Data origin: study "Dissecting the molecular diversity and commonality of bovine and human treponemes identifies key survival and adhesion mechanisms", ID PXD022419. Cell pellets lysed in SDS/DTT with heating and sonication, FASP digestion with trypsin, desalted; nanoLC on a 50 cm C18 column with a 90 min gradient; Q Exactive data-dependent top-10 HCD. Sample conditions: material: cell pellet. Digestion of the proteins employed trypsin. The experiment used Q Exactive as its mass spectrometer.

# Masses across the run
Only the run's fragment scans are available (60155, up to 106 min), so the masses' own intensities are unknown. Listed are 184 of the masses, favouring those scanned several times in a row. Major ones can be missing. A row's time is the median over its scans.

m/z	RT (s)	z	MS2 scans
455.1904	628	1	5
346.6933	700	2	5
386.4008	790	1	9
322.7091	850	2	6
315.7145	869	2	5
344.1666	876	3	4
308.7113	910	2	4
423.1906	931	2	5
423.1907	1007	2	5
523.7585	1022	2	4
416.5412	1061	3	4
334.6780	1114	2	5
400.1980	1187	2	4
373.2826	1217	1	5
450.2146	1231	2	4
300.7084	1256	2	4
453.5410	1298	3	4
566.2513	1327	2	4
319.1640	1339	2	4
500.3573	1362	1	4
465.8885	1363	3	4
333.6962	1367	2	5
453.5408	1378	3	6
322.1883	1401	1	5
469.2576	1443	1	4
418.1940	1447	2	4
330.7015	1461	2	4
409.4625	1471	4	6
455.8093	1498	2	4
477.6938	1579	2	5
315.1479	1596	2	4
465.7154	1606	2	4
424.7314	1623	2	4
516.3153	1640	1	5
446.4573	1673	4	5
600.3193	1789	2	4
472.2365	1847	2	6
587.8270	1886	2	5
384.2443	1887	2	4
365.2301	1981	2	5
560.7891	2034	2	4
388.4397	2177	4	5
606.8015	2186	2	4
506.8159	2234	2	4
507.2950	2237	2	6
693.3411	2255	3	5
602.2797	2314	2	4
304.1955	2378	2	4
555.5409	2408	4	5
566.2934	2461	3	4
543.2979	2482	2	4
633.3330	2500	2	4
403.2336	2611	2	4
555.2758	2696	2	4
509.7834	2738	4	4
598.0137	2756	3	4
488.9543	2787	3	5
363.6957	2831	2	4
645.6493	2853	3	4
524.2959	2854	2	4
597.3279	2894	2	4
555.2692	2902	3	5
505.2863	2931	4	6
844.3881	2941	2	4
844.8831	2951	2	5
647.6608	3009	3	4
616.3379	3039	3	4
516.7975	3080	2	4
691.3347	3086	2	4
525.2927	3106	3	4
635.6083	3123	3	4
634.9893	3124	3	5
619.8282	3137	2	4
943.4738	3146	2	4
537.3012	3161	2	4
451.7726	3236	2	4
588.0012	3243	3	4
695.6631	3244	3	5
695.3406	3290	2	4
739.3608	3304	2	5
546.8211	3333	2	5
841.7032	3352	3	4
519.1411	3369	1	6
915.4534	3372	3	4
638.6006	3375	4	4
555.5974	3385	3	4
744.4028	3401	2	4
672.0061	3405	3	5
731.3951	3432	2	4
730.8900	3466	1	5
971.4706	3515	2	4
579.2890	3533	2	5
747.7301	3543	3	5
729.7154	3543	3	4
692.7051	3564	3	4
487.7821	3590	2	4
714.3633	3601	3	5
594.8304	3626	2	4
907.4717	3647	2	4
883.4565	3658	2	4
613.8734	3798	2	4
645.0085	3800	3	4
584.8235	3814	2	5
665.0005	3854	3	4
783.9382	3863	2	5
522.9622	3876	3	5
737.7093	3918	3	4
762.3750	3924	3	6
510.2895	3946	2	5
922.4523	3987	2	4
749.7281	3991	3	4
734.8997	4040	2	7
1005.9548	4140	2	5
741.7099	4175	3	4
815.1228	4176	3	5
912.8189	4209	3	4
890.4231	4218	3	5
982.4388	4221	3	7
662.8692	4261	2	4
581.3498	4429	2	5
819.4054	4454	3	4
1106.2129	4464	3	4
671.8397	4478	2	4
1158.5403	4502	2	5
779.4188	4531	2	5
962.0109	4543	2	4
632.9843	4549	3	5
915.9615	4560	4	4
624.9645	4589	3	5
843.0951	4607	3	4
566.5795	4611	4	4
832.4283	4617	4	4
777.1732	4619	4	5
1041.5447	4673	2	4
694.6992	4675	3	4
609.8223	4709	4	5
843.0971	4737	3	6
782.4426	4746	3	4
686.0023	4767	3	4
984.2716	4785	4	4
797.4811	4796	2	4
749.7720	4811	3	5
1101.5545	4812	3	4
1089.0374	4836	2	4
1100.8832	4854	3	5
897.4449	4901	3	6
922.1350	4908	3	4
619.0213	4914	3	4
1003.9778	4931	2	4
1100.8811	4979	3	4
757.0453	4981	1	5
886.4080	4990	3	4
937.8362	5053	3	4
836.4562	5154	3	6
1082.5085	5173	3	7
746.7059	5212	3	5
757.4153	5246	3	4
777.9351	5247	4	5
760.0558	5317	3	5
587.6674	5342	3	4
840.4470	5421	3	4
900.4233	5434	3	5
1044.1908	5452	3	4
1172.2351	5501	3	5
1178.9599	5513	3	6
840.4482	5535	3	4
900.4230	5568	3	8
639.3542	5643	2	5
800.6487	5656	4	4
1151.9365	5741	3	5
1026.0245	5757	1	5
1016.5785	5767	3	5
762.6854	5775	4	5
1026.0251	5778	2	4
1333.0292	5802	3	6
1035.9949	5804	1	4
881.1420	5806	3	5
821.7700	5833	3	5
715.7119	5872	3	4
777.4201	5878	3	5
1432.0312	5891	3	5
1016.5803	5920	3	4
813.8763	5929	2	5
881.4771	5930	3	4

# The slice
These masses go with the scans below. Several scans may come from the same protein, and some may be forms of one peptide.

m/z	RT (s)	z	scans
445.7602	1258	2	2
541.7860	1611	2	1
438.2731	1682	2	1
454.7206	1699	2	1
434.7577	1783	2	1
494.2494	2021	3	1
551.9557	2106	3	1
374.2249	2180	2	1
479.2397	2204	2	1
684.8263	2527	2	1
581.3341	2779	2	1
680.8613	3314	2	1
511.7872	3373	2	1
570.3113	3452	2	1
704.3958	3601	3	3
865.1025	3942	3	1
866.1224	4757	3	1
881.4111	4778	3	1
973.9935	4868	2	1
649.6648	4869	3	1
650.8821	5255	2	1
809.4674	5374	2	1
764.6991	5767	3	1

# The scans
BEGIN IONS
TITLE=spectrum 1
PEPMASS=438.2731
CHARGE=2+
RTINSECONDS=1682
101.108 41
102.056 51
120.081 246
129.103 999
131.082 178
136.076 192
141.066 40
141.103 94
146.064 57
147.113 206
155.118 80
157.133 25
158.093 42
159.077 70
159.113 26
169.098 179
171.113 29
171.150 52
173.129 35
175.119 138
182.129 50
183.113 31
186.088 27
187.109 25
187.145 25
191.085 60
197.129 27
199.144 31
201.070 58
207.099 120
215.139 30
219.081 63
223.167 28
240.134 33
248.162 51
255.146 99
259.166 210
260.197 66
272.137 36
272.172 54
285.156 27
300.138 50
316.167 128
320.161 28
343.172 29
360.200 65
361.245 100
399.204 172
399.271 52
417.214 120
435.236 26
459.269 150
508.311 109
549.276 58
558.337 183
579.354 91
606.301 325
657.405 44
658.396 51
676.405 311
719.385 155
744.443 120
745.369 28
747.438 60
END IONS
Candidates:
#1 KAPAFTLK (99%)
Peak labels: 147.11 = y1, 260.20 = y2, 361.25 = y3, 508.31 = y4, 579.35 = y5, 676.41 = y6, 747.44 = y7, 129.10 = y1-H2O, 658.40 = y6-H2O, 182.13 = b2-H2O, 183.11 = b2-NH3, 101.11 = a1, 240.13 = internal APA, 316.17 = internal PAF, 320.16 = internal AFT, 120.08 = imm(F)
Probably co-isolated: MSVVVANR [z=2] - 175.12 = y1, 219.08 = b2, 360.20 = y3, 417.21 = b4, 459.27 = y4, 558.34 = y5, 657.41 = y6

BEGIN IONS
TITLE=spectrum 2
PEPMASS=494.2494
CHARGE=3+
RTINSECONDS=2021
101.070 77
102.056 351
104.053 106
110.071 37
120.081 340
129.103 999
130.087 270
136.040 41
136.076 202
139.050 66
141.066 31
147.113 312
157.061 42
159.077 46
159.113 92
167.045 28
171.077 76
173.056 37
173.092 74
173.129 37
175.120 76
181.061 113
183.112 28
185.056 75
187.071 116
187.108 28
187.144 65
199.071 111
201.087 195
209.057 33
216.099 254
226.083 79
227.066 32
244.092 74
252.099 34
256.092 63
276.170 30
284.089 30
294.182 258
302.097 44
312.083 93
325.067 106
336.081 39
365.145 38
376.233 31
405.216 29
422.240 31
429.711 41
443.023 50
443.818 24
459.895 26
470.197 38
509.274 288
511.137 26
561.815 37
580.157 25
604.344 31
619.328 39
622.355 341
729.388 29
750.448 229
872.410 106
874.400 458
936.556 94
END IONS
Candidates:
#1 NEDGESVKLSQFK (99%)
Peak labels: 147.11 = y1, 294.18 = y2, 422.24 = y3, 509.27 = y4, 622.36 = y5, 750.45 = y6, 936.56 = y8, 561.82 = y10++, 619.33 = y11++, 244.09 = b2, 129.10 = y1-H2O, 130.09 = y1-NH3, 276.17 = y2-H2O, 405.22 = y3-NH3, 604.34 = y5-H2O, 226.08 = b2-H2O, 227.07 = b2-NH3, 216.10 = a2, 284.09 = internal EDG-H2O, 302.10 = internal EDG, 101.07 = imm(Q), 102.06 = imm(E), 120.08 = imm(F)

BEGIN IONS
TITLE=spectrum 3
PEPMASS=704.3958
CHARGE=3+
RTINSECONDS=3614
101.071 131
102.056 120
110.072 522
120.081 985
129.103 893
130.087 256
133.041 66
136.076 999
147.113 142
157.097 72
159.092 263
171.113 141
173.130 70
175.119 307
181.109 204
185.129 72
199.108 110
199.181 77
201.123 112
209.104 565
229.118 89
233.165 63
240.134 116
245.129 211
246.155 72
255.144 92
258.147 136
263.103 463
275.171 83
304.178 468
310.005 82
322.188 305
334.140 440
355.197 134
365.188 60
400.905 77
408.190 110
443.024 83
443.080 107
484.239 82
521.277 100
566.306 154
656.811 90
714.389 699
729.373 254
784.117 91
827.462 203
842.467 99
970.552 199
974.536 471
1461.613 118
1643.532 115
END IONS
Candidates:
#1 HALPFYLLADPEKEVIQK (85%)
Peak labels: 147.11 = y1, 275.17 = y2, 970.55 = y8, 209.10 = b2, 322.19 = b3, 566.31 = b5, 729.37 = b6, 365.19 = b6++, 842.47 = b7, 129.10 = y1-H2O, 130.09 = y1-NH3, 258.15 = y2-NH3, 304.18 = b3-H2O, 181.11 = a2, 185.13 = internal AL, 201.12 = internal EV-CO, 229.12 = internal EV, 245.13 = internal PF, 355.20 = internal PEK, 408.19 = internal PFY, 484.24 = internal PEKE, 521.28 = internal LPFY, 101.07 = imm(Q), 102.06 = imm(E), 110.07 = imm(H), 120.08 = imm(F), 136.08 = imm(Y)

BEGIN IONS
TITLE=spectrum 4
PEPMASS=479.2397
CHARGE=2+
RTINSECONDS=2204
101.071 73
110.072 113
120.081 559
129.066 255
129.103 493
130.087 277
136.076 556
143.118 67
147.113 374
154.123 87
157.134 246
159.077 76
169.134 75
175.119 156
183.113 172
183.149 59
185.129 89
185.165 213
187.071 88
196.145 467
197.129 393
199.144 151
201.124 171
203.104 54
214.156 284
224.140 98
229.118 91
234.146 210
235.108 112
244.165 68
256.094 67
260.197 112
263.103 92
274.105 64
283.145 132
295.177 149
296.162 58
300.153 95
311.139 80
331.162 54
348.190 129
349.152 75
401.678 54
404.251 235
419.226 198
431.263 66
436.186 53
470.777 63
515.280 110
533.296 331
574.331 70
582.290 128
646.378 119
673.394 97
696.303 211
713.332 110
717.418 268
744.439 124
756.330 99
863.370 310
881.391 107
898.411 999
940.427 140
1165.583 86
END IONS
Candidates:
#1 LDFYANSK (99%)
Peak labels: 147.11 = y1, 234.15 = y2, 348.19 = y3, 419.23 = y4, 582.29 = y5, 229.12 = b2, 129.10 = y1-H2O, 130.09 = y1-NH3, 331.16 = y3-NH3, 201.12 = a2, 349.15 = internal YAN, 436.19 = internal YANS, 120.08 = imm(F), 136.08 = imm(Y)
Probably co-isolated: QIAIEGSLK [z=2] - 260.20 = y2, 404.25 = y4, 533.30 = y5, 646.38 = y6, 717.42 = y7

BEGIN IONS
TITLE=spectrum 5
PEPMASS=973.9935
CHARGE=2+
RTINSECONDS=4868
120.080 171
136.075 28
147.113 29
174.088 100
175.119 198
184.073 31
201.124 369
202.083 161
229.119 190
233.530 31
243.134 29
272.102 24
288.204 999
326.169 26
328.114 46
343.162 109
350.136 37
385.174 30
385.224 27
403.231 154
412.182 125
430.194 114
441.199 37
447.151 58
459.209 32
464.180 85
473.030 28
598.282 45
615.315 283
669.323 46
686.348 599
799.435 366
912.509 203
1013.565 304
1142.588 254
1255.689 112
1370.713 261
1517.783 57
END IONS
Candidates:
#1 DINSFDLETLIAPDDLR (99%)
Peak labels: 175.12 = y1, 288.20 = y2, 403.23 = y3, 615.32 = y5, 686.35 = y6, 799.44 = y7, 912.51 = y8, 1013.57 = y9, 1255.69 = y11, 1370.71 = y12, 1517.78 = y13, 229.12 = b2, 343.16 = b3, 430.19 = b4, 385.22 = y3-H2O, 598.28 = y5-NH3, 669.32 = y6-NH3, 412.18 = b4-H2O, 201.12 = a2, 174.09 = internal NS-CO, 184.07 = internal NS-H2O, 202.08 = internal NS, 243.13 = internal LE, 328.11 = internal PDD, 350.14 = internal SFD, 441.20 = internal PDDL, 459.21 = internal DLET, 464.18 = internal NSFD, 120.08 = imm(F)

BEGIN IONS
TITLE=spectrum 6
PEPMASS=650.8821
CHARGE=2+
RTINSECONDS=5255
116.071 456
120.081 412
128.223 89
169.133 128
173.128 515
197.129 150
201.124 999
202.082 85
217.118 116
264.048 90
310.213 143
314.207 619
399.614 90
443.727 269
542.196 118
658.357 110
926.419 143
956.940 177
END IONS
Candidates:
#1 SILIPVLSNFTP (90%)
Peak labels: 116.07 = y1, 217.12 = y2, 201.12 = b2, 314.21 = b3, 173.13 = a2, 169.13 = internal PV-CO, 197.13 = internal PV, 202.08 = internal SN, 310.21 = internal IPV, 658.36 = internal PVLSNF, 120.08 = imm(F)

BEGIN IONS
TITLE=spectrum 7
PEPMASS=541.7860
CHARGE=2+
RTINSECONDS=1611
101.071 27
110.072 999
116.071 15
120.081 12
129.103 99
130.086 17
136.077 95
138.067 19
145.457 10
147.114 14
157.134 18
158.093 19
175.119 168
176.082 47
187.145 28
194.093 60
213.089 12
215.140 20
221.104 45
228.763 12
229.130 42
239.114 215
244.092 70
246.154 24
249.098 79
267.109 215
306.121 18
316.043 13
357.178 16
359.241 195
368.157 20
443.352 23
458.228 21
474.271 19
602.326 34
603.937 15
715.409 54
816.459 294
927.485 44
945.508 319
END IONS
Candidates:
#1 HETIQDIAR (99%)
Peak labels: 175.12 = y1, 246.15 = y2, 359.24 = y3, 474.27 = y4, 602.33 = y5, 715.41 = y6, 816.46 = y7, 945.51 = y8, 267.11 = b2, 368.16 = b3, 158.09 = y1-NH3, 229.13 = y2-NH3, 927.49 = y8-H2O, 249.10 = b2-H2O, 239.11 = a2, 187.15 = internal TI-CO, 215.14 = internal TI, 244.09 = internal QD, 357.18 = internal IQD, 458.23 = internal TIQD, 101.07 = imm(Q), 110.07 = imm(H)

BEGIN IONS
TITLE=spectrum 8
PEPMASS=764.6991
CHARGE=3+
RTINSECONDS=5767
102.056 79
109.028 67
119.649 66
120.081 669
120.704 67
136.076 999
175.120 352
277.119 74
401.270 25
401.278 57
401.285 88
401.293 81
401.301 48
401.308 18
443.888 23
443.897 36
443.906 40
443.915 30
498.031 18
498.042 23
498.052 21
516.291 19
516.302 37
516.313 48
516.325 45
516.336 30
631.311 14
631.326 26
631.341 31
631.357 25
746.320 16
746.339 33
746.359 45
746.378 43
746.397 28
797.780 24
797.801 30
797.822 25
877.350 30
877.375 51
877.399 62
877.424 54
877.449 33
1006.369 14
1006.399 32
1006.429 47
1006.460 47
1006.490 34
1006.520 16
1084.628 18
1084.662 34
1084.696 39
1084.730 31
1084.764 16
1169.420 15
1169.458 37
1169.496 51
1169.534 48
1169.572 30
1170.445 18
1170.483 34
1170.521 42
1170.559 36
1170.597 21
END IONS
Candidates:
#1 TTIGDFVFEIYEMDDDLIR (90%)
Peak labels: 175.12 = y1, 401.29 = y3, 516.31 = y4, 631.34 = y5, 746.36 = y6, 877.40 = y7, 1006.46 = y8, 1169.50 = y9, 277.12 = internal FE, 102.06 = imm(E), 120.08 = imm(F), 136.08 = imm(Y)

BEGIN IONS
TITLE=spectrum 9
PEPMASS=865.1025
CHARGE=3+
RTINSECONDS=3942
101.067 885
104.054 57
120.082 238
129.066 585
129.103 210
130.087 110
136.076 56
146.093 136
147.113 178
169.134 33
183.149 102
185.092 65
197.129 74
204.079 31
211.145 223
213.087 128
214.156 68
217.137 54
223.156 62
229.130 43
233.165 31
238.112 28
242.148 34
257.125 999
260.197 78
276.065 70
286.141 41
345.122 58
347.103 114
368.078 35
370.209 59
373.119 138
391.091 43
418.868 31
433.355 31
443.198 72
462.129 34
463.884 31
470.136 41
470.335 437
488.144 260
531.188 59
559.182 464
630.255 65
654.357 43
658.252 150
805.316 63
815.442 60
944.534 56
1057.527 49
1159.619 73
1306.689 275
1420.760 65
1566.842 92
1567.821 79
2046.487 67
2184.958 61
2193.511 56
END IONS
Candidates:
#1 GAQLPDC(cam)DAVFIFTDKESEPLIK (90%)
Peak labels: 147.11 = y1, 260.20 = y2, 470.34 = y4, 1159.62 = y10, 1306.69 = y11, 1566.84 = y13, 129.07 = b2, 257.13 = b3, 370.21 = b4, 129.10 = y1-H2O, 130.09 = y1-NH3, 229.13 = a3, 183.15 = internal LP-CO, 185.09 = internal PD-CO, 211.15 = internal LP, 213.09 = internal PD, 214.16 = internal QL-CO, 242.15 = internal QL, 276.07 = internal DC(cam), 286.14 = internal DAV, 347.10 = internal C(cam)DA, 373.12 = internal PDC(cam), 391.09 = internal DC(cam)D, 462.13 = internal DC(cam)DA, 488.14 = internal PDC(cam)D, 559.18 = internal PDC(cam)DA, 658.25 = internal PDC(cam)DAV, 120.08 = imm(F)

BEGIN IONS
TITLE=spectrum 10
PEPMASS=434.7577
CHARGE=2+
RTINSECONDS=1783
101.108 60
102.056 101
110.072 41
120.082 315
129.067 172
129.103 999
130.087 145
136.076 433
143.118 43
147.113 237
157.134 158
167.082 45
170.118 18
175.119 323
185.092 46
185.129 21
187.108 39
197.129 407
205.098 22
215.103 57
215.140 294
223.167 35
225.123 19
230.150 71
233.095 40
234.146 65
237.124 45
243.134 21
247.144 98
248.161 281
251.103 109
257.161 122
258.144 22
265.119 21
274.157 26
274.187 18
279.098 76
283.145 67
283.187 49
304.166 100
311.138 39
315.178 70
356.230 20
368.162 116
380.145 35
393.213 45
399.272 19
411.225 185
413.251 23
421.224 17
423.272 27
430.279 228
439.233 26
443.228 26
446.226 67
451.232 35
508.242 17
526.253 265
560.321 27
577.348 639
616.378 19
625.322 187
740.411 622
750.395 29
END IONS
Candidates:
#1 KYFGVVR (99%)
Peak labels: 175.12 = y1, 274.19 = y2, 430.28 = y4, 577.35 = y5, 740.41 = y6, 439.23 = b3, 257.16 = y2-NH3, 356.23 = y3-NH3, 413.25 = y4-NH3, 560.32 = y5-NH3, 274.16 = b2-H2O, 421.22 = b3-H2O, 101.11 = a1, 304.17 = internal FGV, 368.16 = internal YFG, 120.08 = imm(F), 136.08 = imm(Y)

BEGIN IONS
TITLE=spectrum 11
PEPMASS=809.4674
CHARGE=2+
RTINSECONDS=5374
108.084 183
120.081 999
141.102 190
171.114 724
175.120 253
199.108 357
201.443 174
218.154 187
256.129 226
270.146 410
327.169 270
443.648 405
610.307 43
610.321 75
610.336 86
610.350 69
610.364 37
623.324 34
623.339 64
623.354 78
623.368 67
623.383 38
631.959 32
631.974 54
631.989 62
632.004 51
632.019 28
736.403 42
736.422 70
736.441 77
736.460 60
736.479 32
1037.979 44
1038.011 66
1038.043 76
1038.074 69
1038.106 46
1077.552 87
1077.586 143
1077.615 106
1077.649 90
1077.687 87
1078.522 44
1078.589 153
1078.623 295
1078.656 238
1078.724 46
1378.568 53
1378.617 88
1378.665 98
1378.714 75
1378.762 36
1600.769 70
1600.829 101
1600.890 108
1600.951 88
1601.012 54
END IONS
Candidates:
#1 TPASAIEVLLYTIAR (90%)
Peak labels: 175.12 = y1, 623.35 = y5, 736.44 = y6, 199.11 = b2, 270.15 = b3, 171.11 = a2, 256.13 = internal PAS, 327.17 = internal PASA

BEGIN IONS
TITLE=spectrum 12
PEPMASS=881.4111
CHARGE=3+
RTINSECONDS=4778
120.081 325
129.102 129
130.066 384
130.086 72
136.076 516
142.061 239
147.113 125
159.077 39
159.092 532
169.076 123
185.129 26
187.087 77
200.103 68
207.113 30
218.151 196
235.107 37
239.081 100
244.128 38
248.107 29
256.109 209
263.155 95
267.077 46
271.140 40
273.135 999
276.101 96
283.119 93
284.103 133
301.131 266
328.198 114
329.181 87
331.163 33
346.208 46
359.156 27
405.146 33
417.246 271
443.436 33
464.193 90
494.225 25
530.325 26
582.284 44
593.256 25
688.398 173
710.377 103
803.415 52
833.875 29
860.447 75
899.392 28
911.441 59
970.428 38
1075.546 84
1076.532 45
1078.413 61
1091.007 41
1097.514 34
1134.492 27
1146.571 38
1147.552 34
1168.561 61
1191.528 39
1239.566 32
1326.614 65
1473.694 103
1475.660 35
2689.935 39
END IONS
Candidates: unidentified

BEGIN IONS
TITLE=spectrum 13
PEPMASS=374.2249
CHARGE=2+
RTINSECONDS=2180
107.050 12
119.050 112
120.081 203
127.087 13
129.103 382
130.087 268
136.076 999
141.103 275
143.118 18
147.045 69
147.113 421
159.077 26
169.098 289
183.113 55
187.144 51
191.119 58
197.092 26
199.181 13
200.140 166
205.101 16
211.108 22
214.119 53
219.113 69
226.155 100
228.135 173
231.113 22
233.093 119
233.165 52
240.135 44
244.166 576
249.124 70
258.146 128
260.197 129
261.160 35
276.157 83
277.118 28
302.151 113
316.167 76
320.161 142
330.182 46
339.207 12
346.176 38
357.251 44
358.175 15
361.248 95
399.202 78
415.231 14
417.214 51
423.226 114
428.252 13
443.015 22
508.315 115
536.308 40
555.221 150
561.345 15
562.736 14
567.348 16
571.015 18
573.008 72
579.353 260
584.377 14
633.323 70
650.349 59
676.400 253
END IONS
Relative to scan 1, the neutral mass is about 128.10 Da lighter. Recurring here: scan 1's y1, y2, y3, y4, y5 and y6.
Candidates:
#1 APAFTLK (99%)
Peak labels: 147.11 = y1, 260.20 = y2, 361.25 = y3, 508.32 = y4, 579.35 = y5, 676.40 = y6, 169.10 = b2, 240.14 = b3, 129.10 = y1-H2O, 130.09 = y1-NH3, 561.35 = y5-H2O, 141.10 = a2, 302.15 = internal AFT-H2O, 316.17 = internal PAF, 320.16 = internal AFT, 417.21 = internal PAFT, 120.08 = imm(F)

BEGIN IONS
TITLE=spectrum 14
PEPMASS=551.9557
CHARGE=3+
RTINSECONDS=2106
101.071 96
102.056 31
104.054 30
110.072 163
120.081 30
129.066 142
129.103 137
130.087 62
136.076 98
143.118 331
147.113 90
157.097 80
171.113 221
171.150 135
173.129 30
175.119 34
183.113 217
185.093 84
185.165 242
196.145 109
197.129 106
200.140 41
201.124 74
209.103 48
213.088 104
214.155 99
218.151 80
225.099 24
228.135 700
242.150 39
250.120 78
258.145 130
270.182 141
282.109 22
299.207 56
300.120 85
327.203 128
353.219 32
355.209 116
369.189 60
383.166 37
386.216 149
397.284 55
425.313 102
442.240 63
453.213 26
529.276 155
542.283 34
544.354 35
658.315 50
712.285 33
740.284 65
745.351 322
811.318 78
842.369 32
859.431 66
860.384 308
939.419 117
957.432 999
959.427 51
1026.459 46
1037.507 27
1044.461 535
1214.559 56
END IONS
Candidates:
#1 GAVVIGISPDSESSHAK (99%)
Peak labels: 147.11 = y1, 218.15 = y2, 355.21 = y3, 442.24 = y4, 529.28 = y5, 658.32 = y6, 745.35 = y7, 860.38 = y8, 957.43 = y9, 1044.46 = y10, 1214.56 = y12, 129.07 = b2, 228.14 = b3, 327.20 = b4, 129.10 = y1-H2O, 130.09 = y1-NH3, 201.12 = y2-NH3, 842.37 = y8-H2O, 939.42 = y9-H2O, 1026.46 = y10-H2O, 101.07 = a2, 200.14 = a3, 299.21 = a4, 143.12 = internal AV-CO, 157.10 = internal SP-CO, 171.11 = internal AV, 185.09 = internal SP, 209.10 = internal HA, 213.09 = internal PD, 225.10 = internal SH, 258.15 = internal GIS, 270.18 = internal AVV, 282.11 = internal SPD-H2O, 300.12 = internal SPD, 383.17 = internal SSHA, 102.06 = imm(E), 110.07 = imm(H)

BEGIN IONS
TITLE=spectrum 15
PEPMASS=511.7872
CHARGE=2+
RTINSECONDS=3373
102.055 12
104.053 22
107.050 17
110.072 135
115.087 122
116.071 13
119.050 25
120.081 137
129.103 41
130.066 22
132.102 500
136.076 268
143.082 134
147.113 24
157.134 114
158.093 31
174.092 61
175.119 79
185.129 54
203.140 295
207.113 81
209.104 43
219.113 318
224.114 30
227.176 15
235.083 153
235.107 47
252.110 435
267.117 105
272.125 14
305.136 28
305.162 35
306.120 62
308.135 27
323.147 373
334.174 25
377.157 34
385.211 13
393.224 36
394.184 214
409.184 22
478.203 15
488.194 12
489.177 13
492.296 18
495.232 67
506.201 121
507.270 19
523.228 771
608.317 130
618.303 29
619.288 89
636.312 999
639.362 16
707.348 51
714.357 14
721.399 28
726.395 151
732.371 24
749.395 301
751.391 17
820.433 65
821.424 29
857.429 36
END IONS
Candidates:
#1 NHAAEILAAL (99%)
Peak labels: 132.10 = y1, 203.14 = y2, 252.11 = b2, 323.15 = b3, 394.18 = b4, 523.23 = b5, 636.31 = b6, 749.40 = b7, 820.43 = b8, 185.13 = y2-H2O, 235.08 = b2-NH3, 305.14 = b3-H2O, 306.12 = b3-NH3, 377.16 = b4-NH3, 506.20 = b5-NH3, 618.30 = b6-H2O, 619.29 = b6-NH3, 732.37 = b7-NH3, 224.11 = a2, 495.23 = a5, 608.32 = a6, 721.40 = a7, 115.09 = internal AA-CO, 143.08 = internal AA, 209.10 = internal HA, 227.18 = internal IL, 272.13 = internal AAE, 385.21 = internal AAEI, 409.18 = internal HAAE, 102.06 = imm(E), 110.07 = imm(H)
Probably co-isolated: YMSFVAFR [z=2] - 175.12 = y1, 393.22 = y3, 492.30 = y4, 639.36 = y5, 726.40 = y6

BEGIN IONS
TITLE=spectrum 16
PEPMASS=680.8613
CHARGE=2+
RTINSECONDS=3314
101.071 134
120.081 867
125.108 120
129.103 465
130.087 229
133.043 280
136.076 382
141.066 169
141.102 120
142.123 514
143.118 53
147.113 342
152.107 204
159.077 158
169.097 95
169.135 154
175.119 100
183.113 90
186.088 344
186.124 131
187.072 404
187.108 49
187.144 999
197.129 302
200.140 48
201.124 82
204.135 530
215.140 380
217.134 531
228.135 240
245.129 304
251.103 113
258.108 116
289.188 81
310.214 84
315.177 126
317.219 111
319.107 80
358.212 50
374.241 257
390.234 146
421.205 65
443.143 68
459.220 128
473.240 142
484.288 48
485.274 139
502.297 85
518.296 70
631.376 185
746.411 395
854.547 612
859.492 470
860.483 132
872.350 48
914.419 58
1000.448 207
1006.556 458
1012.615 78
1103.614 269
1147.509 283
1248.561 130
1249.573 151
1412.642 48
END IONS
Candidates:
#1 ADAPFLDLQTAAK (99%)
Peak labels: 147.11 = y1, 289.19 = y3, 390.23 = y4, 518.30 = y5, 631.38 = y6, 746.41 = y7, 859.49 = y8, 1006.56 = y9, 1103.61 = y10, 187.07 = b2, 258.11 = b3, 129.10 = y1-H2O, 130.09 = y1-NH3, 200.14 = y2-H2O, 201.12 = y2-NH3, 159.08 = a2, 358.21 = internal PFL, 473.24 = internal PFLD, 101.07 = imm(Q), 120.08 = imm(F)

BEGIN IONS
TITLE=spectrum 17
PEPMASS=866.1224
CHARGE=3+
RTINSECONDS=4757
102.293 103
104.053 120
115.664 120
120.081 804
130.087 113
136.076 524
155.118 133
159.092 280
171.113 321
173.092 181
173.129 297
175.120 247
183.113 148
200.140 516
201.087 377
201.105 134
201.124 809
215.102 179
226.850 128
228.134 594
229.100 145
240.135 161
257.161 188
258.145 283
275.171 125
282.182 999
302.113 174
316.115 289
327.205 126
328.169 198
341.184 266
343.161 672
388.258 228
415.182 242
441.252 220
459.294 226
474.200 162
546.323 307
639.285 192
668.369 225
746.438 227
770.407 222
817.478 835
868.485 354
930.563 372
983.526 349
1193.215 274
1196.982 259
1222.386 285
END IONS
Candidates:
#1 NIDLPMVLNTNAFAVDVTPGEIPR (90%)
Peak labels: 175.12 = y1, 668.37 = y6, 868.49 = y8, 983.53 = y9, 228.13 = b2, 343.16 = b3, 200.14 = a2, 327.21 = internal VLN, 328.17 = internal PMV, 441.25 = internal LPMV, 104.05 = imm(M), 120.08 = imm(F)
Probably co-isolated: LSVAEDWIASLSALQK [z=2] - 201.12 = b2, 275.17 = y2, 388.26 = y3, 459.29 = y4, 546.32 = y5, 746.44 = y7, 817.48 = y8, 930.56 = y9

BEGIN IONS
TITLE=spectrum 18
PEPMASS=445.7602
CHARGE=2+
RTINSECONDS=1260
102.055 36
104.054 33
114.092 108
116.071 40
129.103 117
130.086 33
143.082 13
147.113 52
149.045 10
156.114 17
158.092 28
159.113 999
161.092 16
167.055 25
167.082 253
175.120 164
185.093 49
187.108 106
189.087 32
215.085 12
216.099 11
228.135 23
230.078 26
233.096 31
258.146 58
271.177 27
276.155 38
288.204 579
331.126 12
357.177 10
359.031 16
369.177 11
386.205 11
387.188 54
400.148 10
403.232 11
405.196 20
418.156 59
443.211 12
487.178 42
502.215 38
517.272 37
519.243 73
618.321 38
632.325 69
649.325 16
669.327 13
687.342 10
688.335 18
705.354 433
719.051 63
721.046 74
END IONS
Candidates:
#1 KVYPDLR (80%)
Peak labels: 175.12 = y1, 288.20 = y2, 403.23 = y3, 158.09 = y1-NH3, 271.18 = y2-NH3, 386.21 = y3-NH3

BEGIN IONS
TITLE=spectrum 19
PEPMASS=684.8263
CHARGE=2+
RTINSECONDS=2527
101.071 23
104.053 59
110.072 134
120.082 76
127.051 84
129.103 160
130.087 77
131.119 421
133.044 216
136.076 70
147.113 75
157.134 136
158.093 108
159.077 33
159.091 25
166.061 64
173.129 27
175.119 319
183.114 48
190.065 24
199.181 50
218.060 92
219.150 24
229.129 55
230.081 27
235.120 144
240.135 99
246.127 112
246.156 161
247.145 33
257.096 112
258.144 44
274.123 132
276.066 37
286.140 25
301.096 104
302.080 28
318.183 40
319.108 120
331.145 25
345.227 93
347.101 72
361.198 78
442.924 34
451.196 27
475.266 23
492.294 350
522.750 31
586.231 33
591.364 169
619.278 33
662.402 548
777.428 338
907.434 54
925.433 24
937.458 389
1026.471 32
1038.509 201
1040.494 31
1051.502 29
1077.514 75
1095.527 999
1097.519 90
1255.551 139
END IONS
Candidates:
#1 IC(cam)GTC(cam)DAVFVAR (99%)
Peak labels: 175.12 = y1, 246.16 = y2, 345.23 = y3, 492.29 = y4, 591.36 = y5, 662.40 = y6, 777.43 = y7, 937.46 = y8, 1038.51 = y9, 1095.53 = y10, 1255.55 = y11, 274.12 = b2, 331.15 = b3, 158.09 = y1-NH3, 229.13 = y2-NH3, 475.27 = y4-NH3, 1077.51 = y10-H2O, 619.28 = y11-H2O++, 246.13 = a2, 159.08 = internal GT, 190.07 = internal C(cam)G-CO, 218.06 = internal C(cam)G, 219.15 = internal VF-CO, 247.15 = internal VF, 276.07 = internal C(cam)D, 286.14 = internal DAV, 301.10 = internal C(cam)GT-H2O, 318.18 = internal AVF, 319.11 = internal C(cam)GT, 347.10 = internal C(cam)DA, 120.08 = imm(F), 133.04 = imm(C(cam))

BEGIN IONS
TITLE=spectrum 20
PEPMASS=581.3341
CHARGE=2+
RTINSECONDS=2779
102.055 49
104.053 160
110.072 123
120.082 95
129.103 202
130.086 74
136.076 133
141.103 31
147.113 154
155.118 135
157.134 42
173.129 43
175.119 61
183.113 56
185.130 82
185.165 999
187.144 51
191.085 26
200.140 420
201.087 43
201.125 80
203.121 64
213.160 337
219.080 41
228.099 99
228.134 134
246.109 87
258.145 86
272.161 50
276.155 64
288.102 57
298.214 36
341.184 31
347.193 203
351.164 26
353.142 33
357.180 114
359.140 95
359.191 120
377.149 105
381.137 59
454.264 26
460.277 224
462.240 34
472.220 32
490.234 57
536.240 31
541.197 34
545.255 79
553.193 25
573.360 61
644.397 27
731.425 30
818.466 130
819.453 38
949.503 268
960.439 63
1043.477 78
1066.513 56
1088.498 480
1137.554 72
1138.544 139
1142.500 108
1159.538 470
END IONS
Candidates:
#1 IVMSSAILAEK (99%)
Peak labels: 147.11 = y1, 276.16 = y2, 347.19 = y3, 460.28 = y4, 573.36 = y5, 644.40 = y6, 731.43 = y7, 818.47 = y8, 949.50 = y9, 213.16 = b2, 129.10 = y1-H2O, 130.09 = y1-NH3, 258.15 = y2-H2O, 185.17 = a2, 228.10 = internal SSA-H2O, 246.11 = internal SSA, 272.16 = internal SAI, 298.21 = internal AIL, 359.19 = internal SSAI, 377.15 = internal MSSA, 102.06 = imm(E), 104.05 = imm(M)

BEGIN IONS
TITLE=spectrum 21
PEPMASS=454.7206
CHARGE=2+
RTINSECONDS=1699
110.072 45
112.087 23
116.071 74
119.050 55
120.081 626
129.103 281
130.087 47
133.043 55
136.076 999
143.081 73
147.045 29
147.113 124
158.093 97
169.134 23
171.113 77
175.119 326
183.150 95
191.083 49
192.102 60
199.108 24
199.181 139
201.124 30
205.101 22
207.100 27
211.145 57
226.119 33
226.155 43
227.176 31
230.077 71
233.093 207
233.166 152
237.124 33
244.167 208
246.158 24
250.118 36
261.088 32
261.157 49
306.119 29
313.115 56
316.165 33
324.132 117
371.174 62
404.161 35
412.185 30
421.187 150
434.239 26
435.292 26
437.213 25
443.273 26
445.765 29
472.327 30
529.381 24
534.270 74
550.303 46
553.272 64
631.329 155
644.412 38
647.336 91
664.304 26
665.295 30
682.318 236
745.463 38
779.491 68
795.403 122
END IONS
Candidates:
#1 YNPLC(cam)NK (90%)
Peak labels: 147.11 = y1, 261.16 = y2, 421.19 = y3, 534.27 = y4, 631.33 = y5, 316.17 = y5++, 129.10 = y1-H2O, 130.09 = y1-NH3, 404.16 = y3-NH3, 261.09 = b2-NH3, 250.12 = a2, 371.17 = internal PLC(cam), 133.04 = imm(C(cam)), 136.08 = imm(Y)

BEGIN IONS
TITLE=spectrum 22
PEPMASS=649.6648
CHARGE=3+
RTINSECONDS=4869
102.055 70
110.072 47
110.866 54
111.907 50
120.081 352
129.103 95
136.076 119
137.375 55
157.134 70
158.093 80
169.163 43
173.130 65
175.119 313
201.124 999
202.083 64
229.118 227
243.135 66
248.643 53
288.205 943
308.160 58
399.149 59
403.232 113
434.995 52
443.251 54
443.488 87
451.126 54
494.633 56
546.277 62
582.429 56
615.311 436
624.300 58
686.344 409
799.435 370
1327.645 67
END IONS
The same neutral mass as scan 5, at another charge and at about the same time. Recurring here: that scan's b2, y1, y2, y3, y5, y6 and y7.
Candidates:
#1 DINSFDLETLIAPDDLR (90%)
Peak labels: 175.12 = y1, 288.21 = y2, 403.23 = y3, 615.31 = y5, 308.16 = y5++, 686.34 = y6, 799.44 = y7, 229.12 = b2, 158.09 = y1-NH3, 201.12 = a2, 202.08 = internal NS, 243.14 = internal LE, 399.15 = internal APDD, 102.06 = imm(E), 120.08 = imm(F)

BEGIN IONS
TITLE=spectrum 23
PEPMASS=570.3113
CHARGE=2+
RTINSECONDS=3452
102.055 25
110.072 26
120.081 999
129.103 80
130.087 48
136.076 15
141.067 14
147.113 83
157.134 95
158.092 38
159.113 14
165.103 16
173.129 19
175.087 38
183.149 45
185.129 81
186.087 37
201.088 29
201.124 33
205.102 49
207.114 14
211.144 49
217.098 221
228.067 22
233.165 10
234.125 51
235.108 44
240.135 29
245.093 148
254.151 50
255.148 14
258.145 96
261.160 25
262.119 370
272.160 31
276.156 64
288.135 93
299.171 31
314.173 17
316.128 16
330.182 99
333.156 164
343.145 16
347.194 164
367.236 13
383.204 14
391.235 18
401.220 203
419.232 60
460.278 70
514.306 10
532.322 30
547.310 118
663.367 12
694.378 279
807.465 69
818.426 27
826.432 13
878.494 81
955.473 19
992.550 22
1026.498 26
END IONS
Candidates:
#1 FNAIFSLAEK (99%)
Peak labels: 147.11 = y1, 276.16 = y2, 347.19 = y3, 460.28 = y4, 547.31 = y5, 694.38 = y6, 807.47 = y7, 878.49 = y8, 992.55 = y9, 262.12 = b2, 333.16 = b3, 129.10 = y1-H2O, 130.09 = y1-NH3, 258.15 = y2-H2O, 245.09 = b2-NH3, 316.13 = b3-NH3, 234.13 = a2, 157.13 = internal AI-CO, 158.09 = internal NA-CO, 173.13 = internal SL-CO, 185.13 = internal AI, 186.09 = internal NA, 201.09 = internal AE, 201.12 = internal SL, 207.11 = internal FS-CO, 217.10 = internal FS-H2O, 233.17 = internal IF-CO, 235.11 = internal FS, 254.15 = internal SLA-H2O, 261.16 = internal IF, 272.16 = internal SLA, 299.17 = internal NAI, 314.17 = internal LAE, 419.23 = internal AIFS, 102.06 = imm(E), 120.08 = imm(F)

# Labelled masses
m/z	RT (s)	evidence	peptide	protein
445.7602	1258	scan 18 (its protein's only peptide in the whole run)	KVYPDLR (uncertain)	AAA+ ATPase domain-containing protein (A0AA87NSS3), if the peptide is right (rests on one peptide)
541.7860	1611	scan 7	HETIQDIAR	4Fe4S-binding SPASM domain-containing protein (A0A0B7GTH2)
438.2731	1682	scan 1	KAPAFTLK	ygaF
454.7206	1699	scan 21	YNPLC(cam)NK	4Fe4S-binding SPASM domain-containing protein (A0A0B7GTH2)
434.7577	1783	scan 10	KYFGVVR	ygaF
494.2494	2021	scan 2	NEDGESVKLSQFK	ygaF
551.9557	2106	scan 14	GAVVIGISPDSESSHAK	ygaF
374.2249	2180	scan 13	APAFTLK	ygaF
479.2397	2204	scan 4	LDFYANSK	4Fe4S-binding SPASM domain-containing protein (A0A0B7GTH2)
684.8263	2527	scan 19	IC(cam)GTC(cam)DAVFVAR	4Fe4S-binding SPASM domain-containing protein (A0A0B7GTH2)
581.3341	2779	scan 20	IVMSSAILAEK	mrdA
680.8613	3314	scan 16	ADAPFLDLQTAAK	4Fe4S-binding SPASM domain-containing protein (A0A0B7GTH2)
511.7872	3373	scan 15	NHAAEILAAL	ygaF
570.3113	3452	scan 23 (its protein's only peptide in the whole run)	FNAIFSLAEK	Methyl-accepting chemotaxis protein (S6A413) (rests on one peptide)
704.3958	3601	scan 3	HALPFYLLADPEKEVIQK	ygaF
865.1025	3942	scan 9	GAQLPDC(cam)DAVFIFTDKESEPLIK	4Fe4S-binding SPASM domain-containing protein (A0A0B7GTH2)
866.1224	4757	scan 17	NIDLPMVLNTNAFAVDVTPGEIPR	mrdA
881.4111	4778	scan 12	not assigned	-
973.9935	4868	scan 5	DINSFDLETLIAPDDLR	4Fe4S-binding SPASM domain-containing protein (A0A0B7GTH2)
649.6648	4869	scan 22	DINSFDLETLIAPDDLR	4Fe4S-binding SPASM domain-containing protein (A0A0B7GTH2)
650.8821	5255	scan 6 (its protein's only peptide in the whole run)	SILIPVLSNFTP	UPF0056 membrane protein (A0A0B7H0S9) (rests on one peptide)
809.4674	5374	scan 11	TPASAIEVLLYTIAR	Transporter (A0A0B7GXT0)
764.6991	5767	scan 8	TTIGDFVFEIYEMDDDLIR	Transporter (A0A0B7GXT0)

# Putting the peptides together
- Scans 1, 2, 3, 10, 13, 14 and 15: 7 peptides of thioredoxin-dependent peroxiredoxin (ygaF, A0A0B7H0Z3, Treponema phagedenis). These scans cover residues 7-27, 62-78, 83-100, 113-119 and 141-150 of its 150 residues.
- Scans 4, 5, 7, 9, 16, 19, 21 and 22: 7 peptides of 4Fe4S-binding SPASM domain-containing protein (TPHV1_230021, A0A0B7GTH2, Treponema phagedenis). These scans cover residues 35-57, 89-113, 171-187, 191-198, 323-331 and 424-430 of its 517 residues.
- Scans 8 and 11: 2 peptides of Transporter (FUT82_04500, A0A0B7GXT0, Treponema phagedenis). These scans cover residues 88-102 and 193-211 of its 219 residues.
- Scans 17 and 20: 2 peptides of Penicillin-binding protein 2 (mrdA, A0A0B7GRU3, Treponema phagedenis). These scans cover residues 70-93 and 328-338 of its 624 residues.